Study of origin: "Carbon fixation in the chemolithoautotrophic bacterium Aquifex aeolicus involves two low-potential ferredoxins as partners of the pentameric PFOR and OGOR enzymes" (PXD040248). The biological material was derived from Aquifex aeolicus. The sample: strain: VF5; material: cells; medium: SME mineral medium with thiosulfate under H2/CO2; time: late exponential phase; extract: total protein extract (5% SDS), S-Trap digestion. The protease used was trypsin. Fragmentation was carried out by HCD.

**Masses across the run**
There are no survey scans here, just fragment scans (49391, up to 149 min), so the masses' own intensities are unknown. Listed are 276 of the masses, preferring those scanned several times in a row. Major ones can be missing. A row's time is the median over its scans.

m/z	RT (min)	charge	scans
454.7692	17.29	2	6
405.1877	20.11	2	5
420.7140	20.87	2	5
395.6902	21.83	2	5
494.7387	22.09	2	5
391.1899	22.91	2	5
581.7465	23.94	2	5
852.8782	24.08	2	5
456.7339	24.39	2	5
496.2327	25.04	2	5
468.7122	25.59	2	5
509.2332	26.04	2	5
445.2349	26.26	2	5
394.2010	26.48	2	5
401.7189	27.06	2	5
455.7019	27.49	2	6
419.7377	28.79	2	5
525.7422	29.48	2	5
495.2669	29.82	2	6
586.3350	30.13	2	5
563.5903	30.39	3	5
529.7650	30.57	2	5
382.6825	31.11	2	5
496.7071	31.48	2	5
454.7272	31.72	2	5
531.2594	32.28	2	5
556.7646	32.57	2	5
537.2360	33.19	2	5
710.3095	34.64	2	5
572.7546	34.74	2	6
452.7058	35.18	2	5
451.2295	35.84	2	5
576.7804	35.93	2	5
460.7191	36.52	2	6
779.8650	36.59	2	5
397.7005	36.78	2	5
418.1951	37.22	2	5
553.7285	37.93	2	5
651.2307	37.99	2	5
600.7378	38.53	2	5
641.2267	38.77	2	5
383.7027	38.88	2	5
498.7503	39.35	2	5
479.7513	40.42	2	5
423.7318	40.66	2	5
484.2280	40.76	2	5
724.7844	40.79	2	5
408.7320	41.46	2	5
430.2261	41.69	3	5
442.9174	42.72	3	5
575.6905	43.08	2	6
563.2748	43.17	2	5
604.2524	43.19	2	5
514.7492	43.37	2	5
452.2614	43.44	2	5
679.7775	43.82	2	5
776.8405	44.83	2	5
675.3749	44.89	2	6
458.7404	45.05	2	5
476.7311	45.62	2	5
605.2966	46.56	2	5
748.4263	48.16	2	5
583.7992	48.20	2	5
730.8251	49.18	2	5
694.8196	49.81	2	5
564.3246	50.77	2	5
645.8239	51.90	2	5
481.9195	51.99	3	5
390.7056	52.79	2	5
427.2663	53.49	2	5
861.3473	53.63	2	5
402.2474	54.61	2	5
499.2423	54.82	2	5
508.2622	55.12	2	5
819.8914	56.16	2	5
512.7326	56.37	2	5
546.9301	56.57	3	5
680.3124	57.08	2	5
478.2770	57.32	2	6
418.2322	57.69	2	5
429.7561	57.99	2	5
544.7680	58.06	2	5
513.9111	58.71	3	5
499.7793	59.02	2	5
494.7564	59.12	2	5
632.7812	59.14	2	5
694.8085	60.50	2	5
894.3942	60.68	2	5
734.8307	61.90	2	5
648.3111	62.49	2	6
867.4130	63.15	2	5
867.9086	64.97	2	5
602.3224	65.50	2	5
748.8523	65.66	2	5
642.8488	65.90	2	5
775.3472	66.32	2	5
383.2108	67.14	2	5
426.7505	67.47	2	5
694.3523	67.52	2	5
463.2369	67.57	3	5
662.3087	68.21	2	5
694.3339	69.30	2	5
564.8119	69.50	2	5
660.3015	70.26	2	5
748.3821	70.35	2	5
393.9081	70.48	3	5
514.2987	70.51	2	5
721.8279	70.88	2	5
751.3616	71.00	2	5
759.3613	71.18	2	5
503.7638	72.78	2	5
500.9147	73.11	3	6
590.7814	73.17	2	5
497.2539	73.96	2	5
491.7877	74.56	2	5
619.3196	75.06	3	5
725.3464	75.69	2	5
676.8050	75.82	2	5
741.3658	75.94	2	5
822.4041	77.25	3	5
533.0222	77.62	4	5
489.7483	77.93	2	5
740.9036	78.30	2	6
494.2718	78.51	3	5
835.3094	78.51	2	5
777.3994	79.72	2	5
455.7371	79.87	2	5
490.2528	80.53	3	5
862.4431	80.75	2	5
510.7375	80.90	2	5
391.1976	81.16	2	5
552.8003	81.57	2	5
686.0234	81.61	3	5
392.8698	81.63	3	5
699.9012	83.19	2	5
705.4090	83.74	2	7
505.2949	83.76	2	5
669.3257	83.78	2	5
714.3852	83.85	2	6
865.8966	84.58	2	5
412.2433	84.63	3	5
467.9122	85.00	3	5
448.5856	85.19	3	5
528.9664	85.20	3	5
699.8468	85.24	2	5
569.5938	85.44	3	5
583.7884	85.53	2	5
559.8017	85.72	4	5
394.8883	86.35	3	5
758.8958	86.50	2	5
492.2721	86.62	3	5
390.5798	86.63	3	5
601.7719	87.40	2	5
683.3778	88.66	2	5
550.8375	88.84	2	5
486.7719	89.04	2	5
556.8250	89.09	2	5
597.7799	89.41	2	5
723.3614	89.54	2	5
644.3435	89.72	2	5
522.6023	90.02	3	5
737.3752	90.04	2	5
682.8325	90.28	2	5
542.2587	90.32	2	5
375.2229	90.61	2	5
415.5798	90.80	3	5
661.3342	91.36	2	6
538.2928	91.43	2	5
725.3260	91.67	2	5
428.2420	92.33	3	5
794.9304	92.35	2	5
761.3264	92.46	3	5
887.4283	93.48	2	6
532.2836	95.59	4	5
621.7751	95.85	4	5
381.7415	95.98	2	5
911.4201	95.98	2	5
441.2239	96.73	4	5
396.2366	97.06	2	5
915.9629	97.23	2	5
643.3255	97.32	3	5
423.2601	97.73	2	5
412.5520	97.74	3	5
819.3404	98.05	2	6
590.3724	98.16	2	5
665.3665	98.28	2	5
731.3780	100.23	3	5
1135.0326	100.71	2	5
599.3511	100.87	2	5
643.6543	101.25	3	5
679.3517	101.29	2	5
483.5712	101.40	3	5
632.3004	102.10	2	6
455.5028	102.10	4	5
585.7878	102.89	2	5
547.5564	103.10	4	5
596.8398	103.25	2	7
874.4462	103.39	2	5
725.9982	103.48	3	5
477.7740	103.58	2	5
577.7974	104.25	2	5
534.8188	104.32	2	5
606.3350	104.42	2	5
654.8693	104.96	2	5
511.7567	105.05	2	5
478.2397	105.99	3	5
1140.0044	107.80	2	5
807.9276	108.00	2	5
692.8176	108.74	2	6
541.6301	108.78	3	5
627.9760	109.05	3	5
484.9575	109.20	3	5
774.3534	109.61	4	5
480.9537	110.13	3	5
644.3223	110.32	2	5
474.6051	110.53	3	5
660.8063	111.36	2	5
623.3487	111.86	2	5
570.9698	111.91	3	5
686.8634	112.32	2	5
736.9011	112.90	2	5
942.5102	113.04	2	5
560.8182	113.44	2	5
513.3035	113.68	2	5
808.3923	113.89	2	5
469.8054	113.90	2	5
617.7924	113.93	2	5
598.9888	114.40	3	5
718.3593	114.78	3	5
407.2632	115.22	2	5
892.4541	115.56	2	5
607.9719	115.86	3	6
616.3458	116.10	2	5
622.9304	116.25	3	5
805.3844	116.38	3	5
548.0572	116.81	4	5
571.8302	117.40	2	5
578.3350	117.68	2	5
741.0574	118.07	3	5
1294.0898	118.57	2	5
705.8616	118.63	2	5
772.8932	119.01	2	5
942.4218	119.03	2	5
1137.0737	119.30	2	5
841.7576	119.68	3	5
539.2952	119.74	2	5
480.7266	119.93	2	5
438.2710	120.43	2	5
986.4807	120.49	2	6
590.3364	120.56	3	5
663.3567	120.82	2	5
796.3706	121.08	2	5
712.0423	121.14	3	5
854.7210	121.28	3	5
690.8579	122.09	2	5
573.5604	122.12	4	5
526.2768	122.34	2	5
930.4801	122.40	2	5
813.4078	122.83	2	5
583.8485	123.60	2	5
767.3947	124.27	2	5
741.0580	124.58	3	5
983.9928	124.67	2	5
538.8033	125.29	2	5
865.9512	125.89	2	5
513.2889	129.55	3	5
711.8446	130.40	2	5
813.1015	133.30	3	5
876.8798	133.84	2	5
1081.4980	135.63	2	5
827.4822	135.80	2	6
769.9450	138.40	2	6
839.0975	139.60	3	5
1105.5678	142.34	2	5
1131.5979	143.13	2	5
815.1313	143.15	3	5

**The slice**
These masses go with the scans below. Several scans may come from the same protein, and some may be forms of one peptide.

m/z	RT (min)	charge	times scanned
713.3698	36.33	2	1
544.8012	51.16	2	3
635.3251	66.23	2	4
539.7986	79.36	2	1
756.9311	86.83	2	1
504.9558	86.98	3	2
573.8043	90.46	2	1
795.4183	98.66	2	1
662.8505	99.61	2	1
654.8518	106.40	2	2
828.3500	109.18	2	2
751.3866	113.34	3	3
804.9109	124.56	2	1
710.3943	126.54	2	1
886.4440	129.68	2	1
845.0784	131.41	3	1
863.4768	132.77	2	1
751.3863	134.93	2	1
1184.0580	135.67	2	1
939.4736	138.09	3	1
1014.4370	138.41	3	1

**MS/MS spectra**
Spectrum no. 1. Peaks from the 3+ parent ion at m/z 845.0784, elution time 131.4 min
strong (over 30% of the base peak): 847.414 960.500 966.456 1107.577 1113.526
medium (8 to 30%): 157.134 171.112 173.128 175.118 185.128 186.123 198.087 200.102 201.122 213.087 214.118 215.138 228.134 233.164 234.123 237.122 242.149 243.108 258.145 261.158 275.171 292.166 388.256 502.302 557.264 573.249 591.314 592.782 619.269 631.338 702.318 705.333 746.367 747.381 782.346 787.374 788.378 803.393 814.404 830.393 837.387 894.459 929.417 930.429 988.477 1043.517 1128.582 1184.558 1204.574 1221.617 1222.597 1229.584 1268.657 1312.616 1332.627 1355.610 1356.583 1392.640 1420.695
What each peak is: y2 +QK 275.171 | y3 +L 388.256 | y4 +N 502.302 | y5 +E 631.338 | y6 +D 746.367 | y7 +T 847.414 | y8 +L 960.500 | y9 +F 1107.577 | y10 +N 1221.617 | y12 +AQ 1420.695 | b2 +AL 185.128 | b5 +YKD 591.314 | b7 +PD 803.393 | b8 +Y 966.456 | b9 +F 1113.526 | b9^2 557.264 | b10 +A 1184.558 | b10^2 592.782 | b11 +Q 1312.616 | b13^2 +NF 787.374 | y2-NH3 258.145 | y7-NH3 830.393 | y10-NH3 1204.574 | y11-NH3 1332.627 | y20-H2O^2 1222.597 | b12-NH3^2 705.333 | a2 157.134 | int(AQ) 200.102 | int(DP) 213.087 | int(LT) 215.138 | int(NL) 228.134 | int(FL-CO) 233.164 | int(LQ) 242.149 | int(QN) 243.108 | int(FL) 261.158 | int(YK) 292.166
Match: ALYKDPDYFAQNFLTDENLQK, secure
From: RNA polymerase sigma factor SigA (rpoD, O67464)

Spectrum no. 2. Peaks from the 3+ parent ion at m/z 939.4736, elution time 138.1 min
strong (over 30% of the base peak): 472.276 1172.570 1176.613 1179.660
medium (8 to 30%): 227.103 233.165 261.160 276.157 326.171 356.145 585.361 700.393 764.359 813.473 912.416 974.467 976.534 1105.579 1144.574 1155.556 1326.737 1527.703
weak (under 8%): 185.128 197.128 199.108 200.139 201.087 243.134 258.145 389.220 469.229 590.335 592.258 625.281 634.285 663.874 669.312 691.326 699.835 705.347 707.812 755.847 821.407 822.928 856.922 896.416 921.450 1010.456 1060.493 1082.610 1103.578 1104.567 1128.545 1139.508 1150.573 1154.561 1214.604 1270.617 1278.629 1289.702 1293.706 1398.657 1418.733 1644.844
What each peak is: y2 +EK 276.157 | y4 +PV 472.276 | y5 +I 585.361 | y6 +D 700.393 | y7 +L 813.473 | y8 +Y 976.534 | y9 +E 1105.579 | y10 +A 1176.613 | y11 +I 1289.702 | y12 +E 1418.733 | y14 +PE 1644.844 | y14^2 822.928 | y21^2 1214.604 | y22^2 +Q 1278.629 | b2 +LF 261.160 | b3 +Q 389.220 | b8 974.467 | b10 +PT 1172.570 | b12 +PE 1398.657 | b12^2 699.835 | b13 +E 1527.703 | b13^2 764.359 | y2-H2O 258.145 | b10-H2O 1154.561 | b10-NH3 1155.556 | b12-NH3^2 691.326 | b13-NH3^2 755.847 | b16-NH3^2 912.416 | a2 233.165 | a10 1144.574 | int(IA) 185.128 | int(PV) 197.128 | int(PT) 199.108 | int(AE) 201.087 | int(EP) 227.103 | int(EI) 243.134 | int(DIP) 326.171 | int(PEE) 356.145 | int(PEEI) 469.229 | int(PEEIAE) 669.312
Match: LFQENGREPTPEEIAEYLDIPVEK, secure
From: RNA polymerase sigma factor SigA (rpoD, O67464)

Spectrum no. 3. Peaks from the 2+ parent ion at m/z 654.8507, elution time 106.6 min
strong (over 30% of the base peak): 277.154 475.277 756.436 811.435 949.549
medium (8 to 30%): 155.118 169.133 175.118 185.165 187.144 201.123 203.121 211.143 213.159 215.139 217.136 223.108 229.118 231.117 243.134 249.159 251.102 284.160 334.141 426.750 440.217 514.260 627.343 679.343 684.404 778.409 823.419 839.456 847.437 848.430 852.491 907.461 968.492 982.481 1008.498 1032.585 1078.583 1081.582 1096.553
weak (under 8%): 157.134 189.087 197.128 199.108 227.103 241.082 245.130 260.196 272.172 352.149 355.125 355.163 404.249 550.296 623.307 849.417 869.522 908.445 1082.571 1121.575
What each peak is: y1 +R 175.118 | y2 +P 272.172 | y6 684.404 | y8 +PA 852.491 | y8^2 426.750 | y9 +P 949.549 | y9^2 475.277 | y10 +E 1078.583 | b2 +VM 231.117 | a2 203.121 | int(PAGE) 355.163
Match: VMEPPAGELLPR, secure
From: Hydrogenase expression/formation protein (hypE, O67132)
Another precursor seems to contribute: STLTEVEFEVR/2 at m/z 655.33, with b2 189.087 | y4 550.296 | y5 679.343 | y6 778.409 | y8 1008.498

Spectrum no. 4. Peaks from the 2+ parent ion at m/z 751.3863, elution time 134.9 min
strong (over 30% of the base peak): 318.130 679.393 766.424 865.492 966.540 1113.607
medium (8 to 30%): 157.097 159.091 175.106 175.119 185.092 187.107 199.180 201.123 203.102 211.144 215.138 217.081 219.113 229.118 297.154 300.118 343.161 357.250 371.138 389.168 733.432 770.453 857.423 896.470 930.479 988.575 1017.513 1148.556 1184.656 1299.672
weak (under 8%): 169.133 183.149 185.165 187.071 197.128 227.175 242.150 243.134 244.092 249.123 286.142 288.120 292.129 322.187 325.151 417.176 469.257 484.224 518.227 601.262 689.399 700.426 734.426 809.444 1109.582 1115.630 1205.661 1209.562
What each peak is: y1 +R 175.119 | y2 +F 322.187 | y3 +F 469.257 | y5 +PI 679.393 | y6 +S 766.424 | y7 +V 865.492 | y8 +T 966.540 | y9 +F 1113.607 | y10 +A 1184.656 | y11 +D 1299.672 | b2 +TT 203.102 | b3 +D 318.130 | b4 +A 389.168 | b2-H2O 185.092 | b3-H2O 300.118 | b5-H2O 518.227 | a2 175.106 | int(PI-CO) 183.149 | int(DA) 187.071 | int(VS) 187.107 | int(TV) 201.123 | int(PI) 211.144 | int(TD) 217.081 | int(AF) 219.113 | int(FT) 249.123 | int(TDA) 288.120
Match: TTDAFTVSPIFFR, secure
From: Hydrogenase expression/formation protein (hypE, O67132)

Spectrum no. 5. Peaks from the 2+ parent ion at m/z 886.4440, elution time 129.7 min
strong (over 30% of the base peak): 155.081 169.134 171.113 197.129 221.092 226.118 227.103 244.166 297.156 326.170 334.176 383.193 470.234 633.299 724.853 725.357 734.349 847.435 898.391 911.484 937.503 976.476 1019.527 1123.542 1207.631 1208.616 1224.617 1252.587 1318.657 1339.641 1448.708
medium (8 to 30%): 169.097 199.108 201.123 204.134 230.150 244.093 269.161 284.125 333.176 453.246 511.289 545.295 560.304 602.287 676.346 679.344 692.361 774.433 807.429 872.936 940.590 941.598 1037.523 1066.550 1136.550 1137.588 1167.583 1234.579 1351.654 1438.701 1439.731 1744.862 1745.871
What each peak is: y2 +GK 204.134 | y5 +EQV 560.304 | y7 +TL 774.433 | y8 +Y 937.503 | y9 +E 1066.550 | y10 +T 1167.583 | y11 +G 1224.617 | y12 +D 1339.641 | y13 +V 1438.701 | b2 +YG 221.092 | b3 +L 334.176
Match: YGLVDGTEYTLEQVGK, secure
From: RNA polymerase sigma factor SigA (rpoD, O67464)

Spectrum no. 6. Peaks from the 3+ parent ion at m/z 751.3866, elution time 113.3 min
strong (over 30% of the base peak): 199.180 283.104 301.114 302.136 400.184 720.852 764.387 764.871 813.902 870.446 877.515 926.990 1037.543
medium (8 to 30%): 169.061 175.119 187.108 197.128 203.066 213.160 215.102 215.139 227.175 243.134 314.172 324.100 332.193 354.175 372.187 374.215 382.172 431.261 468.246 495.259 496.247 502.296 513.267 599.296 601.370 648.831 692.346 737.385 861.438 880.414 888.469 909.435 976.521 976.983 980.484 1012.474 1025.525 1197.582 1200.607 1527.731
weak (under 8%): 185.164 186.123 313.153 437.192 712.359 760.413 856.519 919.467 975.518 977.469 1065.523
What each peak is: y1 +R 175.119 | y3 +AQ 374.215 | y6 +C(+57.02)IL 760.413 | y8 +GA 888.469 | y9 +H 1025.525 | y11 +GD 1197.582 | y11^2 599.296 | y12^2 +V 648.831 | y13^2 +S 692.346 | y14^2 +G 720.852 | y15 +S 1527.731 | y16^2 +V 813.902 | y17^2 +I 870.446 | y18^2 +I 926.990 | y19^2 +V 976.521 | b3 +EGN 301.114 | b4 +V 400.184 | b5 +I 513.267 | y17-H2O^2 861.438 | b2-H2O 169.061 | b3-H2O 283.104 | b4-H2O 382.172 | b5-H2O 495.259 | b5-NH3 496.247 | a4 372.187 | int(VI-CO) 185.164 | int(VS) 187.108 | int(II-CO) 199.180 | int(VI) 213.160 | int(II) 227.175
Match: EGNVIIVSGSVGDHGAC(+57.02)ILAQR, secure
From: Hydrogenase expression/formation protein (hypE, O67132)

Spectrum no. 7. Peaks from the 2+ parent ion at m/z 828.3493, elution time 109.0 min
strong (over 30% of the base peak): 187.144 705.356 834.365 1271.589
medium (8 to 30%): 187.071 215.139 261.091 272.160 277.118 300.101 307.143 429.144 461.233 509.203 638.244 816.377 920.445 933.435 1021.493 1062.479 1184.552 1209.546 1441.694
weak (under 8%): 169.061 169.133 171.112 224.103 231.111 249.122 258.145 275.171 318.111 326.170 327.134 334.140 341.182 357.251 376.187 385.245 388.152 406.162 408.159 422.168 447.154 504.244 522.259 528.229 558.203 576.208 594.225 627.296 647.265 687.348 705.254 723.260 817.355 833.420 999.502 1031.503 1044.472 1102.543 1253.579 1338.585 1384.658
What each peak is: y2 +C(+57.02)K 307.143 | y3 +D 422.168 | y4 +S 509.203 | y5 +E 638.244 | y7 +PV 834.365 | y8 +V 933.435 | y9 +E 1062.479 | y10 +F 1209.546 | y11 +E 1338.585 | b2 +EG 187.071 | b3 +M 318.111 | b4 +E 447.154 | b5 +F 594.225 | b6 +E 723.260 | y9-H2O 1044.472 | b2-H2O 169.061 | b3-H2O 300.101 | b4-H2O 429.144 | b5-H2O 576.208 | b6-H2O 705.254 | int(EF-CO) 249.122 | int(ME) 261.091 | int(EF) 277.118 | int(EVP) 326.170 | int(FEV) 376.187 | int(EFE-H2O) 388.152 | int(EFE) 406.162 | int(MEF) 408.159 | int(PVESD) 528.229
Match: EGMEFEVPVESDC(+57.02)K, secure
From: Hydrogenase expression/formation protein (hypE, O67132)

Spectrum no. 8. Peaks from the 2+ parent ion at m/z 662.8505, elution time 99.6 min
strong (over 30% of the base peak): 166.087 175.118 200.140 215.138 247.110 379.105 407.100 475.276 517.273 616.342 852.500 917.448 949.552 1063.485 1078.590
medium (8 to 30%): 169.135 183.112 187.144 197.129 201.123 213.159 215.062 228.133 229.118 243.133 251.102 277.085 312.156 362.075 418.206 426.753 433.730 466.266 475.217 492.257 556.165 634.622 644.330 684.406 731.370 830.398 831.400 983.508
Against scan 3, the neutral mass is about 16.00 Da heavier. Recurring here: that scan's y1, y6, y8, y8^2, y9, y9^2 and y10. Moved by the same mass: that scan's b2 to 247.110.
What each peak is: y1 +R 175.118 | y6 684.406 | y8 +PA 852.500 | y8^2 426.753 | y9 +P 949.552 | y9^2 475.276 | y10 +E 1078.590 | b2 +VM(+15.99) 247.110 | y9-H2O^2 466.266 | b2-CH4SO 183.112 | b3-CH4SO 312.156
Match: VM(+15.99)EPPAGELLPR, probable
From: Hydrogenase expression/formation protein (hypE, O67132)

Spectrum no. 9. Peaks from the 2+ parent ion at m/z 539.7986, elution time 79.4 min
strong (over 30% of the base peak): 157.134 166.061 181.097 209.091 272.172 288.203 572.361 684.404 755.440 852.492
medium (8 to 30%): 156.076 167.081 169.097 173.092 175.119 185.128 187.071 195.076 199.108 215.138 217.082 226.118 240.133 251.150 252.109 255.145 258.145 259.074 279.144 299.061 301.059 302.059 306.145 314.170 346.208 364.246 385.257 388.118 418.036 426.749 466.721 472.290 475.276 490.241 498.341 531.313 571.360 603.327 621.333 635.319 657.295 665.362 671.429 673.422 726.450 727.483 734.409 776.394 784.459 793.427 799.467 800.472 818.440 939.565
Against scan 3, this peptide measures about 230.10 Da lighter. The peaks in common include scan 3's y1, y2, y6, y8, y8^2 and y9^2.
What each peak is: y1 +R 175.119 | y2 +P 272.172 | y3 +L 385.257 | y4 +L 498.341 | y6 +GE 684.404 | y7 +A 755.440 | y8 +P 852.492 | y8^2 426.749 | y9^2 +P 475.276 | y2-NH3 255.145 | b2-H2O 209.091 | b3-H2O 306.145 | a2 199.108 | int(PAG) 226.118
Match: EPPAGELLPR, secure
From: Hydrogenase expression/formation protein (hypE, O67132)

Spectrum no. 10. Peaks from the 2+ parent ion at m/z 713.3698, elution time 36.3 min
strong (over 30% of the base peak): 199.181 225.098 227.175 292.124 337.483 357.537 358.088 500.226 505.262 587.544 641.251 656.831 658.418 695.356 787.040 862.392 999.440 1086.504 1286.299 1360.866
What each peak is: y4 505.262 | y9 862.392 | y10 +H 999.440 | y10^2 500.226 | y13^2 +LLS 656.831 | b2 +IL 227.175 | a2 199.181 | int(SH) 225.098
Match: ILLSHGGGGEETQK, probable
From: Hydrogenase expression/formation protein (hypE, O67132)

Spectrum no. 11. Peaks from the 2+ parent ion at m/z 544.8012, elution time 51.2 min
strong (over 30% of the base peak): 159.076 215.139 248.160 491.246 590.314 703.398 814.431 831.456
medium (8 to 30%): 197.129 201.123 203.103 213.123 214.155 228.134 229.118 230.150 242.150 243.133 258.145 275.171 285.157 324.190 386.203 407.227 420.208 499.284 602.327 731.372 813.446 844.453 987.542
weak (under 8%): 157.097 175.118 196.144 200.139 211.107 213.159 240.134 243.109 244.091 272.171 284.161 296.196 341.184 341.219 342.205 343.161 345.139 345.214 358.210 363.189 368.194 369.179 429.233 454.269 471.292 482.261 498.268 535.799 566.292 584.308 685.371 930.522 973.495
What each peak is: y2 +TK 248.160 | y3 +D 363.189 | y4 +G 420.208 | y5 +A 491.246 | y6 +V 590.314 | y7 +I 703.398 | y8 +Q 831.456 | y9 +V 930.522 | y10 +G 987.542 | b2 +TG 159.076 | b3 +V 258.145 | b4 +Q 386.203 | b5 +I 499.284 | y8-H2O 813.446 | y8-NH3 814.431 | y8-H2O^2 407.227 | b3-H2O 240.134 | b4-H2O 368.194 | b4-NH3 369.179 | b5-NH3 482.261 | a3 230.150 | a4 358.210 | a5 471.292 | p-H2O^2 535.799 | int(GV) 157.097 | int(VQ-CO) 200.139 | int(IV) 213.159 | int(QI-CO) 214.155 | int(VQ) 228.134 | int(QI) 242.150 | int(AGD) 244.091 | int(GVQ) 285.157 | int(VQI) 341.219 | int(VAGD) 343.161 | int(AGDT) 345.139
Match: TGVQIVAGDTK, secure
From: Hydrogenase expression/formation protein (hypE, O67132)

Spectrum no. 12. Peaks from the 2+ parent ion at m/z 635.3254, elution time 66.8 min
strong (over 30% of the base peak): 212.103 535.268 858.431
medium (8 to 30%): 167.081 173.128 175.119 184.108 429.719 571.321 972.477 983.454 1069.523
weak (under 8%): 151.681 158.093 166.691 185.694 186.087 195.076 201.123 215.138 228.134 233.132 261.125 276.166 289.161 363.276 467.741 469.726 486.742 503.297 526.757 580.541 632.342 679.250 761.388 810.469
What each peak is: y1 +R 175.119 | y2 +T 276.166 | y4 +QV 503.297 | y5 +E 632.342 | y6 +E 761.388 | y7 +P 858.431 | y7^2 429.719 | y8 +N 972.477 | y8^2 486.742 | y9 +P 1069.523 | y9^2 535.268 | b2 +SI 201.123 | y1-NH3 158.093 | y9-NH3^2 526.757 | a2 173.128 | int(PN-CO) 184.108 | int(PN) 212.103 | int(QV) 228.134
Match: SIPNPEEQVTR, secure
From: RNA polymerase sigma factor SigA (rpoD, O67464)

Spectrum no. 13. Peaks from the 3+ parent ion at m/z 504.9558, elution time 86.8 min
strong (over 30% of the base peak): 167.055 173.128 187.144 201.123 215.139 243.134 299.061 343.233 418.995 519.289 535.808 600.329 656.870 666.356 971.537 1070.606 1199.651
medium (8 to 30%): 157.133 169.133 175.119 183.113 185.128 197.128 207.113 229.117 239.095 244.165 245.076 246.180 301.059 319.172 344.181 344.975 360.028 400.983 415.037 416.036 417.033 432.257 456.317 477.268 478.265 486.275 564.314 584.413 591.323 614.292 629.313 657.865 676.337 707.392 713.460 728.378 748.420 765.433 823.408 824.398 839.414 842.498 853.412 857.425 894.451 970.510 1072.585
What each peak is: y2 +VK 246.180 | y3 +P 343.233 | y4 +I 456.317 | y5 +K 584.413 | y6 +E 713.460 | y7 +E 842.498 | y8 +E 971.537 | y8^2 486.275 | y9 +V 1070.606 | y9^2 535.808 | y10 +E 1199.651 | y10^2 600.329 | y11^2 +I 656.870 | y12^2 +T 707.392 | b2 +VT 201.123 | y8-H2O^2 477.268 | y10-H2O^2 591.323 | b2-H2O 183.113 | a2 173.128 | int(TIE) 344.181
Match: VTIEVEEEKIPVK, secure
From: Hydrogenase expression/formation protein (hypE, O67132)

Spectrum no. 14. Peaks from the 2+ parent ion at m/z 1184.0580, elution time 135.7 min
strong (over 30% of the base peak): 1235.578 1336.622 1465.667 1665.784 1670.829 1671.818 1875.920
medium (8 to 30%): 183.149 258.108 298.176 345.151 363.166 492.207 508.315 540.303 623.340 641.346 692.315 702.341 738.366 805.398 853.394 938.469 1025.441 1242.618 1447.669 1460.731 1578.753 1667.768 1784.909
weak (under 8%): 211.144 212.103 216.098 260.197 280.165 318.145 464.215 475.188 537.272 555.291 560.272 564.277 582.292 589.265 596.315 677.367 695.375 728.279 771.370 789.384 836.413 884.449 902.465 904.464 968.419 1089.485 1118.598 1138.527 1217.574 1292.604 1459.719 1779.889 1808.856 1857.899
What each peak is: y2 +LK 260.197 | y4 +TF 508.315 | y5 +D 623.340 | y6 +D 738.366 | y7 +D 853.394 | y8 +D 968.419 | y9 +G 1025.441 | y10 +I 1138.527 | y11 +P 1235.578 | y12 +T 1336.622 | y13 +E 1465.667 | y14 +L 1578.753 | y15 +S 1665.784 | y17 +PI 1875.920 | y17^2 938.469 | b3 +FSQ 363.166 | b4 +E 492.207 | b5 +P 589.265 | b6 +I 702.341 | b7 +S 789.384 | b8 +L 902.465 | y11-H2O 1217.574 | y13-H2O 1447.669 | y17-H2O 1857.899 | b7-H2O 771.370 | b8-H2O 884.449 | a4 464.215 | int(PI-CO) 183.149 | int(PI) 211.144 | int(SQ) 216.098 | int(QE) 258.108 | int(PIS-H2O) 280.165 | int(PIS) 298.176 | int(PISLE) 540.303 | int(PISLET) 641.346
Match: FSQEPISLETPIGDDDDTFLK, probable
From: RNA polymerase sigma factor SigA (rpoD, O67464)

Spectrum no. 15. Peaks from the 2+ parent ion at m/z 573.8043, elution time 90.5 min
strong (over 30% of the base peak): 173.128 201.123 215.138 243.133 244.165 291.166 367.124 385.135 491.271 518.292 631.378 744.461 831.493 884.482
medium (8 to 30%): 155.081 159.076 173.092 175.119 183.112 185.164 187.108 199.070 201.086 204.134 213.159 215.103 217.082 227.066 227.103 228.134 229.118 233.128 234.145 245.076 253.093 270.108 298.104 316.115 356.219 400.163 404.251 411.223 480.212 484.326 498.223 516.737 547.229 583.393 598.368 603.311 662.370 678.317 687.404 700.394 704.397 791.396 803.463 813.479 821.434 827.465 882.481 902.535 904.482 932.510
What each peak is: y2 +GK 204.134 | y3 +S 291.166 | y4 +L 404.251 | y5 +N 518.292 | y6 +L 631.378 | y7 +L 744.461 | y8 +S 831.493 | y9 +A 902.535 | b2 +ED 245.076 | b3 +A 316.115 | y2-NH3 187.108 | y8-H2O 813.479 | b2-H2O 227.066 | b3-H2O 298.104 | b4-H2O 385.135 | b5-H2O 498.223 | a2 217.082
Match: EDASLLNLSGK, secure
From: Hydrogenase expression/formation protein (hypE, O67132)

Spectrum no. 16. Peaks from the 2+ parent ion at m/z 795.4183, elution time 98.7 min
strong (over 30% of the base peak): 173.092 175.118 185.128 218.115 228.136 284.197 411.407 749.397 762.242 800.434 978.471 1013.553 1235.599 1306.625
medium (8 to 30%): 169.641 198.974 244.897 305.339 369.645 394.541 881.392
What each peak is: y1 +R 175.118 | y7 749.397 | y9 +ND 978.471 | y12 +GTV 1235.599 | y13 +A 1306.625 | b2 +LA 185.128 | b3 +V 284.197 | int(VAG) 228.136
Match: LAVAGTVNDLSVM(+15.99)GAR, probable
From: Hydrogenase expression/formation protein (hypE, O67132)

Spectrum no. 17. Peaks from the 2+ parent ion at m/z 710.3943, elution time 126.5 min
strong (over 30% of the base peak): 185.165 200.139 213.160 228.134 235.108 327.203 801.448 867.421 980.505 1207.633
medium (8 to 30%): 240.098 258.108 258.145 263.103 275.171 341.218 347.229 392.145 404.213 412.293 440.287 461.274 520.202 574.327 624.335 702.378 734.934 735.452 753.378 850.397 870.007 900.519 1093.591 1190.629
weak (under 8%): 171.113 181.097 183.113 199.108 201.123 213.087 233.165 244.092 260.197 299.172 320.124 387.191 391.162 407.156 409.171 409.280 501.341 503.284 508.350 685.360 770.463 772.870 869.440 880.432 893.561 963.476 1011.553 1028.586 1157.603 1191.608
What each peak is: y2 +LK 260.197 | y3 +S 347.229 | y4 +N 461.274 | y5 +Y 624.335 | y6 +E 753.378 | y7 +N 867.421 | y8 +I 980.505 | y9 +L 1093.591 | y10 +N 1207.633 | b2 +VL 213.160 | b3 +N 327.203 | b4 +L 440.287 | y7-NH3 850.397 | y8-NH3 963.476 | a2 185.165 | a4 412.293 | int(SL-H2O) 183.113 | int(LN-CO) 200.139 | int(SL) 201.123 | int(LN) 228.134 | int(NE) 244.092 | int(LNL) 341.218 | int(NEY) 407.156
Match: VLNLINEYNSLK, secure
From: RNA polymerase sigma factor SigA (rpoD, O67464)
Another precursor seems to contribute: DFEQVVQAVQEK/2 at m/z 710.36, with b2 263.103 | b3 392.145 | y3 404.213 | y4 503.284 | b4 520.202 | y6 702.378 | y7 801.448 | y8 900.519

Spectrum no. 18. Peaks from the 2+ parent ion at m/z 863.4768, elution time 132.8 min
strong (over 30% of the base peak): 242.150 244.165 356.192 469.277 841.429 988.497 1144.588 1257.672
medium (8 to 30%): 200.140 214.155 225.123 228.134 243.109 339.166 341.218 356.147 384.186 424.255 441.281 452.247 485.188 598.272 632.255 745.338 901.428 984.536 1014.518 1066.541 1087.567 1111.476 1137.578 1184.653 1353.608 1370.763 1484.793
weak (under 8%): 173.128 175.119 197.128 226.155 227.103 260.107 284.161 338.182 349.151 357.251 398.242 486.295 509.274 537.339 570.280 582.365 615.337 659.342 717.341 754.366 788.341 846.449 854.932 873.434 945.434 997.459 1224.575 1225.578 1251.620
What each peak is: y2 +PK 244.165 | y3 +L 357.251 | y4 +E 486.295 | y5 +E 615.337 | y7 +PE 841.429 | y8 +F 988.497 | y9 +V 1087.567 | y10 +G 1144.588 | y11 +I 1257.672 | y12 +L 1370.763 | y13 +N 1484.793 | b2 +IQ 242.150 | b3 +N 356.192 | b4 +L 469.277 | b5 +I 582.365 | y2-H2O 226.155 | b2-NH3 225.123 | b3-H2O 338.182 | b3-NH3 339.166 | b4-NH3 452.247 | a2 214.155 | a4 441.281 | int(NL-CO) 200.140 | int(PE) 227.103 | int(NL) 228.134 | int(QN) 243.109 | int(NLI) 341.218 | int(PEE) 356.147 | int(NLIG) 398.242 | int(PEEE) 485.188 | int(PEEEL) 598.272
Match: IQNLIGVFPEEELPK, secure
From: RNA polymerase sigma factor SigA (rpoD, O67464)

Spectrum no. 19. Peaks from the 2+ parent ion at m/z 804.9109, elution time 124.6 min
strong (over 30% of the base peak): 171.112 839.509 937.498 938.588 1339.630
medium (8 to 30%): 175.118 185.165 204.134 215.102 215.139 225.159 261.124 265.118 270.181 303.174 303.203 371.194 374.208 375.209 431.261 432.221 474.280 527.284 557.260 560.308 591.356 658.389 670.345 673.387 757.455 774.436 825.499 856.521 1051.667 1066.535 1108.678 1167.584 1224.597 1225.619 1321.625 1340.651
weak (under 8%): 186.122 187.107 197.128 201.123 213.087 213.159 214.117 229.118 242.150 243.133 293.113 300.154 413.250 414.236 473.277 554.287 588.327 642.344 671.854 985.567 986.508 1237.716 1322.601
Compared with scan 5, this peptide measures about 163.07 Da lighter. Shared peaks include scan 5's y2, y5, y7, y8, y9, y10, y11 and y12. Moved by the same mass: scan 5's b3 to 171.112 (b2 here).
What each peak is: y2 +GK 204.134 | y3 +V 303.203 | y4 +Q 431.261 | y5 +E 560.308 | y6 +L 673.387 | y7 +T 774.436 | y8 +Y 937.498 | y9 +E 1066.535 | y10 +T 1167.584 | y11 +G 1224.597 | y12 +D 1339.630 | b2 +GL 171.112 | b3 +V 270.181 | y2-H2O 186.122 | y2-NH3 187.107 | y4-H2O 413.250 | y4-NH3 414.236 | y12-H2O 1321.625 | y12-NH3 1322.601 | int(LEQ) 371.194
Match: GLVDGTEYTLEQVGK, secure
From: RNA polymerase sigma factor SigA (rpoD, O67464)

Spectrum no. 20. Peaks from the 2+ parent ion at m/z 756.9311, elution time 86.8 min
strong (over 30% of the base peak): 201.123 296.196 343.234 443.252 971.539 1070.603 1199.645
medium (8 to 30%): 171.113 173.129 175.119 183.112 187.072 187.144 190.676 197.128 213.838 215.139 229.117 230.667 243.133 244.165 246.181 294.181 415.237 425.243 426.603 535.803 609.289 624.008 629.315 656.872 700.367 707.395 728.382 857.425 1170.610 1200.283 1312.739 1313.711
The same neutral mass as scan 13, in a different charge state and at about the same time. Recurring here: scan 13's y2, y3, y8, y9, y9^2, y10, y11^2 and y12^2.
What each peak is: y2 +VK 246.181 | y3 +P 343.234 | y8 971.539 | y9 +V 1070.603 | y9^2 535.803 | y10 +E 1199.645 | y11 +I 1312.739 | y11^2 656.872 | y12^2 +T 707.395 | b2 +VT 201.123 | b4 +IE 443.252 | b10 1170.610 | b2-H2O 183.112 | b3-H2O 296.196 | b4-H2O 425.243 | a2 173.129 | int(TI-CO) 187.144 | int(PV) 197.128 | int(TI) 215.139 | int(EV) 229.117 | int(IE) 243.133
Match: VTIEVEEEKIPVK, secure
From: Hydrogenase expression/formation protein (hypE, O67132)

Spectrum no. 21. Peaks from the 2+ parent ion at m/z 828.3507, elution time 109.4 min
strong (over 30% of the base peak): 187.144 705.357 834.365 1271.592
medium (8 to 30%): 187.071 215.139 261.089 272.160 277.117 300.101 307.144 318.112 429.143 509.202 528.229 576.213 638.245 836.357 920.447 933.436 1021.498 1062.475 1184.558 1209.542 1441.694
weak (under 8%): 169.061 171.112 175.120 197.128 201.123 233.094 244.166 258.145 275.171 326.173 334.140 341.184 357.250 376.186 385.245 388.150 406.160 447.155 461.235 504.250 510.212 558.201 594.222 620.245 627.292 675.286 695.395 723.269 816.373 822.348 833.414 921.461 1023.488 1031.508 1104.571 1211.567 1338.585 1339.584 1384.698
The same precursor as scan 7 and at about the same time. Shared peaks include that scan's y2, y4, y5, y7, y8, y9, y10 and y11.
What each peak is: y2 +C(+57.02)K 307.144 | y4 +SD 509.202 | y5 +E 638.245 | y7 +PV 834.365 | y8 +V 933.436 | y9 +E 1062.475 | y10 +F 1209.542 | y11 +E 1338.585 | b2 +EG 187.071 | b3 +M 318.112 | b4 +E 447.155 | b5 +F 594.222 | b6 +E 723.269 | b2-H2O 169.061 | b3-H2O 300.101 | b4-H2O 429.143 | b5-H2O 576.213 | int(VP) 197.128 | int(ME-CO) 233.094 | int(ME) 261.089 | int(EF) 277.117 | int(EVP) 326.173 | int(FEV) 376.186 | int(EFE-H2O) 388.150 | int(EFE) 406.160 | int(PVESD) 528.229 | y11 M+1 1339.584
Match: EGMEFEVPVESDC(+57.02)K, secure
From: Hydrogenase expression/formation protein (hypE, O67132)

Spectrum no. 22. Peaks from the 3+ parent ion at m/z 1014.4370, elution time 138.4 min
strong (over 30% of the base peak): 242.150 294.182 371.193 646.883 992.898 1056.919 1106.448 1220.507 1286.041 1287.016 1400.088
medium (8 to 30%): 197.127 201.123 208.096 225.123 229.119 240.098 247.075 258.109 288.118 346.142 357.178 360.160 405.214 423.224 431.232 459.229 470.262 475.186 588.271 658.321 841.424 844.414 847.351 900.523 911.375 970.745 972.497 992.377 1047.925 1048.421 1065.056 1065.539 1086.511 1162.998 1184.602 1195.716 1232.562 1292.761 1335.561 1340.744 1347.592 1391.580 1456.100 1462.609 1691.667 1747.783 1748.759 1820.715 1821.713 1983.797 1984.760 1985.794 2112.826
What each peak is: y2 +FK 294.182 | y3 +E 423.224 | y6 +RFD 841.424 | y9 +FED 1232.562 | y10 +D 1347.592 | y11 +D 1462.609 | y13 +ND 1691.667 | y14 +E 1820.715 | y15 +Y 1983.797 | y16 +E 2112.826 | y16^2 1056.919 | y17^2 +V 1106.448 | y18^2 +L 1162.998 | y19^2 +D 1220.507 | y20^2 +M 1286.041 | y21^2 +V 1335.561 | y22^2 +E 1400.088 | b2 +IQ 242.150 | b3 +E 371.193 | b4 +V 470.262 | y3-H2O 405.214 | y16-H2O^2 1047.925 | y16-NH3^2 1048.421 | y22-NH3^2 1391.580 | b2-NH3 225.123 | int(EV-CO) 201.123 | int(EV) 229.119 | int(QE-H2O) 240.098 | int(MD) 247.075 | int(QE) 258.109 | int(VMD) 346.142 | int(QEV) 357.178 | int(EVM) 360.160 | int(VMDL) 459.229 | int(EVMD) 475.186 | y14 M+1 1821.713
Match: IQEVMDLVEYENDDDFEDRFDEFK picked at isotope +1, secure
From: RNA polymerase sigma factor SigA (rpoD, O67464)

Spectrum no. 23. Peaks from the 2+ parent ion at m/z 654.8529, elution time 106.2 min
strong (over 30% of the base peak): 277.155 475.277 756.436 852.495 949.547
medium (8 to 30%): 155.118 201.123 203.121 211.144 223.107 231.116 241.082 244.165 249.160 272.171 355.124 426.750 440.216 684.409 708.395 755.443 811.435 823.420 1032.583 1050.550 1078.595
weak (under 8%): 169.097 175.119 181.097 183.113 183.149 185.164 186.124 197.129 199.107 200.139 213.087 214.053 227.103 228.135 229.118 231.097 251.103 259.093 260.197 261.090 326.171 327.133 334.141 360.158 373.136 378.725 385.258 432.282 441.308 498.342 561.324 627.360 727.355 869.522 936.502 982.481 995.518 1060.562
Same precursor as scan 3 and at about the same time. The peaks in common include that scan's y1, y2, y6, y8, y8^2, y9, y9^2 and y10.
What each peak is: y1 +R 175.119 | y2 +P 272.171 | y3 +L 385.258 | y4 +L 498.342 | y6 +GE 684.409 | y7 +A 755.443 | y8 +P 852.495 | y8^2 426.750 | y9 +P 949.547 | y9^2 475.277 | y10 +E 1078.595 | b2 +VM 231.116 | b3 +E 360.158 | a2 203.121
Match: VMEPPAGELLPR, secure
From: Hydrogenase expression/formation protein (hypE, O67132)
Another precursor seems to contribute: IYYIPATQIAR/2 at m/z 654.87, with b2 277.155 | b3 440.216 | y7 756.436 | y8 869.522 | y9 1032.583

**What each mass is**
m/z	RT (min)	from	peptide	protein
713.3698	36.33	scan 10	ILLSHGGGGEETQK	hypE
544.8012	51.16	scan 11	TGVQIVAGDTK	hypE
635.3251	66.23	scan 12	SIPNPEEQVTR	rpoD
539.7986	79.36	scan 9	EPPAGELLPR	hypE
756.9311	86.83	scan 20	VTIEVEEEKIPVK	hypE
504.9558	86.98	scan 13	VTIEVEEEKIPVK	hypE
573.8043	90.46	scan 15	EDASLLNLSGK	hypE
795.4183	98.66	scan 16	LAVAGTVNDLSVM(+15.99)GAR	hypE
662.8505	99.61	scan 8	VM(+15.99)EPPAGELLPR	hypE
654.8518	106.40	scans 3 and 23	VMEPPAGELLPR	hypE
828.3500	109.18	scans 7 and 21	EGMEFEVPVESDC(+57.02)K	hypE
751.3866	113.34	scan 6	EGNVIIVSGSVGDHGAC(+57.02)ILAQR	hypE
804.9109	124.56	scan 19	GLVDGTEYTLEQVGK	rpoD
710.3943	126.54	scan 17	VLNLINEYNSLK	rpoD
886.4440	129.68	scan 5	YGLVDGTEYTLEQVGK	rpoD
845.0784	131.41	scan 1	ALYKDPDYFAQNFLTDENLQK	rpoD
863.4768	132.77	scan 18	IQNLIGVFPEEELPK	rpoD
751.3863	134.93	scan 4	TTDAFTVSPIFFR	hypE
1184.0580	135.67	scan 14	FSQEPISLETPIGDDDDTFLK	rpoD
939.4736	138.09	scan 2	LFQENGREPTPEEIAEYLDIPVEK	rpoD
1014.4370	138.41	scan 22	IQEVMDLVEYENDDDFEDRFDEFK picked at isotope +1	rpoD

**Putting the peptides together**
- Scans 1, 2, 5, 12, 14, 17, 18, 19 and 22: 9 peptides of RNA polymerase sigma factor SigA (rpoD, O67464). These scans cover residues 150-173, 260-280, 292-303, 309-323, 433-456, 463-483, 490-500 and 526-541 of its 575 residues.
- Scans 3, 4, 6, 7, 8, 9, 10, 11, 13, 15, 16, 20, 21 and 23: 10 peptides of Hydrogenase expression/formation protein (hypE, O67132). These scans cover residues 4-17, 36-46, 50-62, 69-84, 117-127, 159-194, 234-246 and 319-330 of its 332 residues.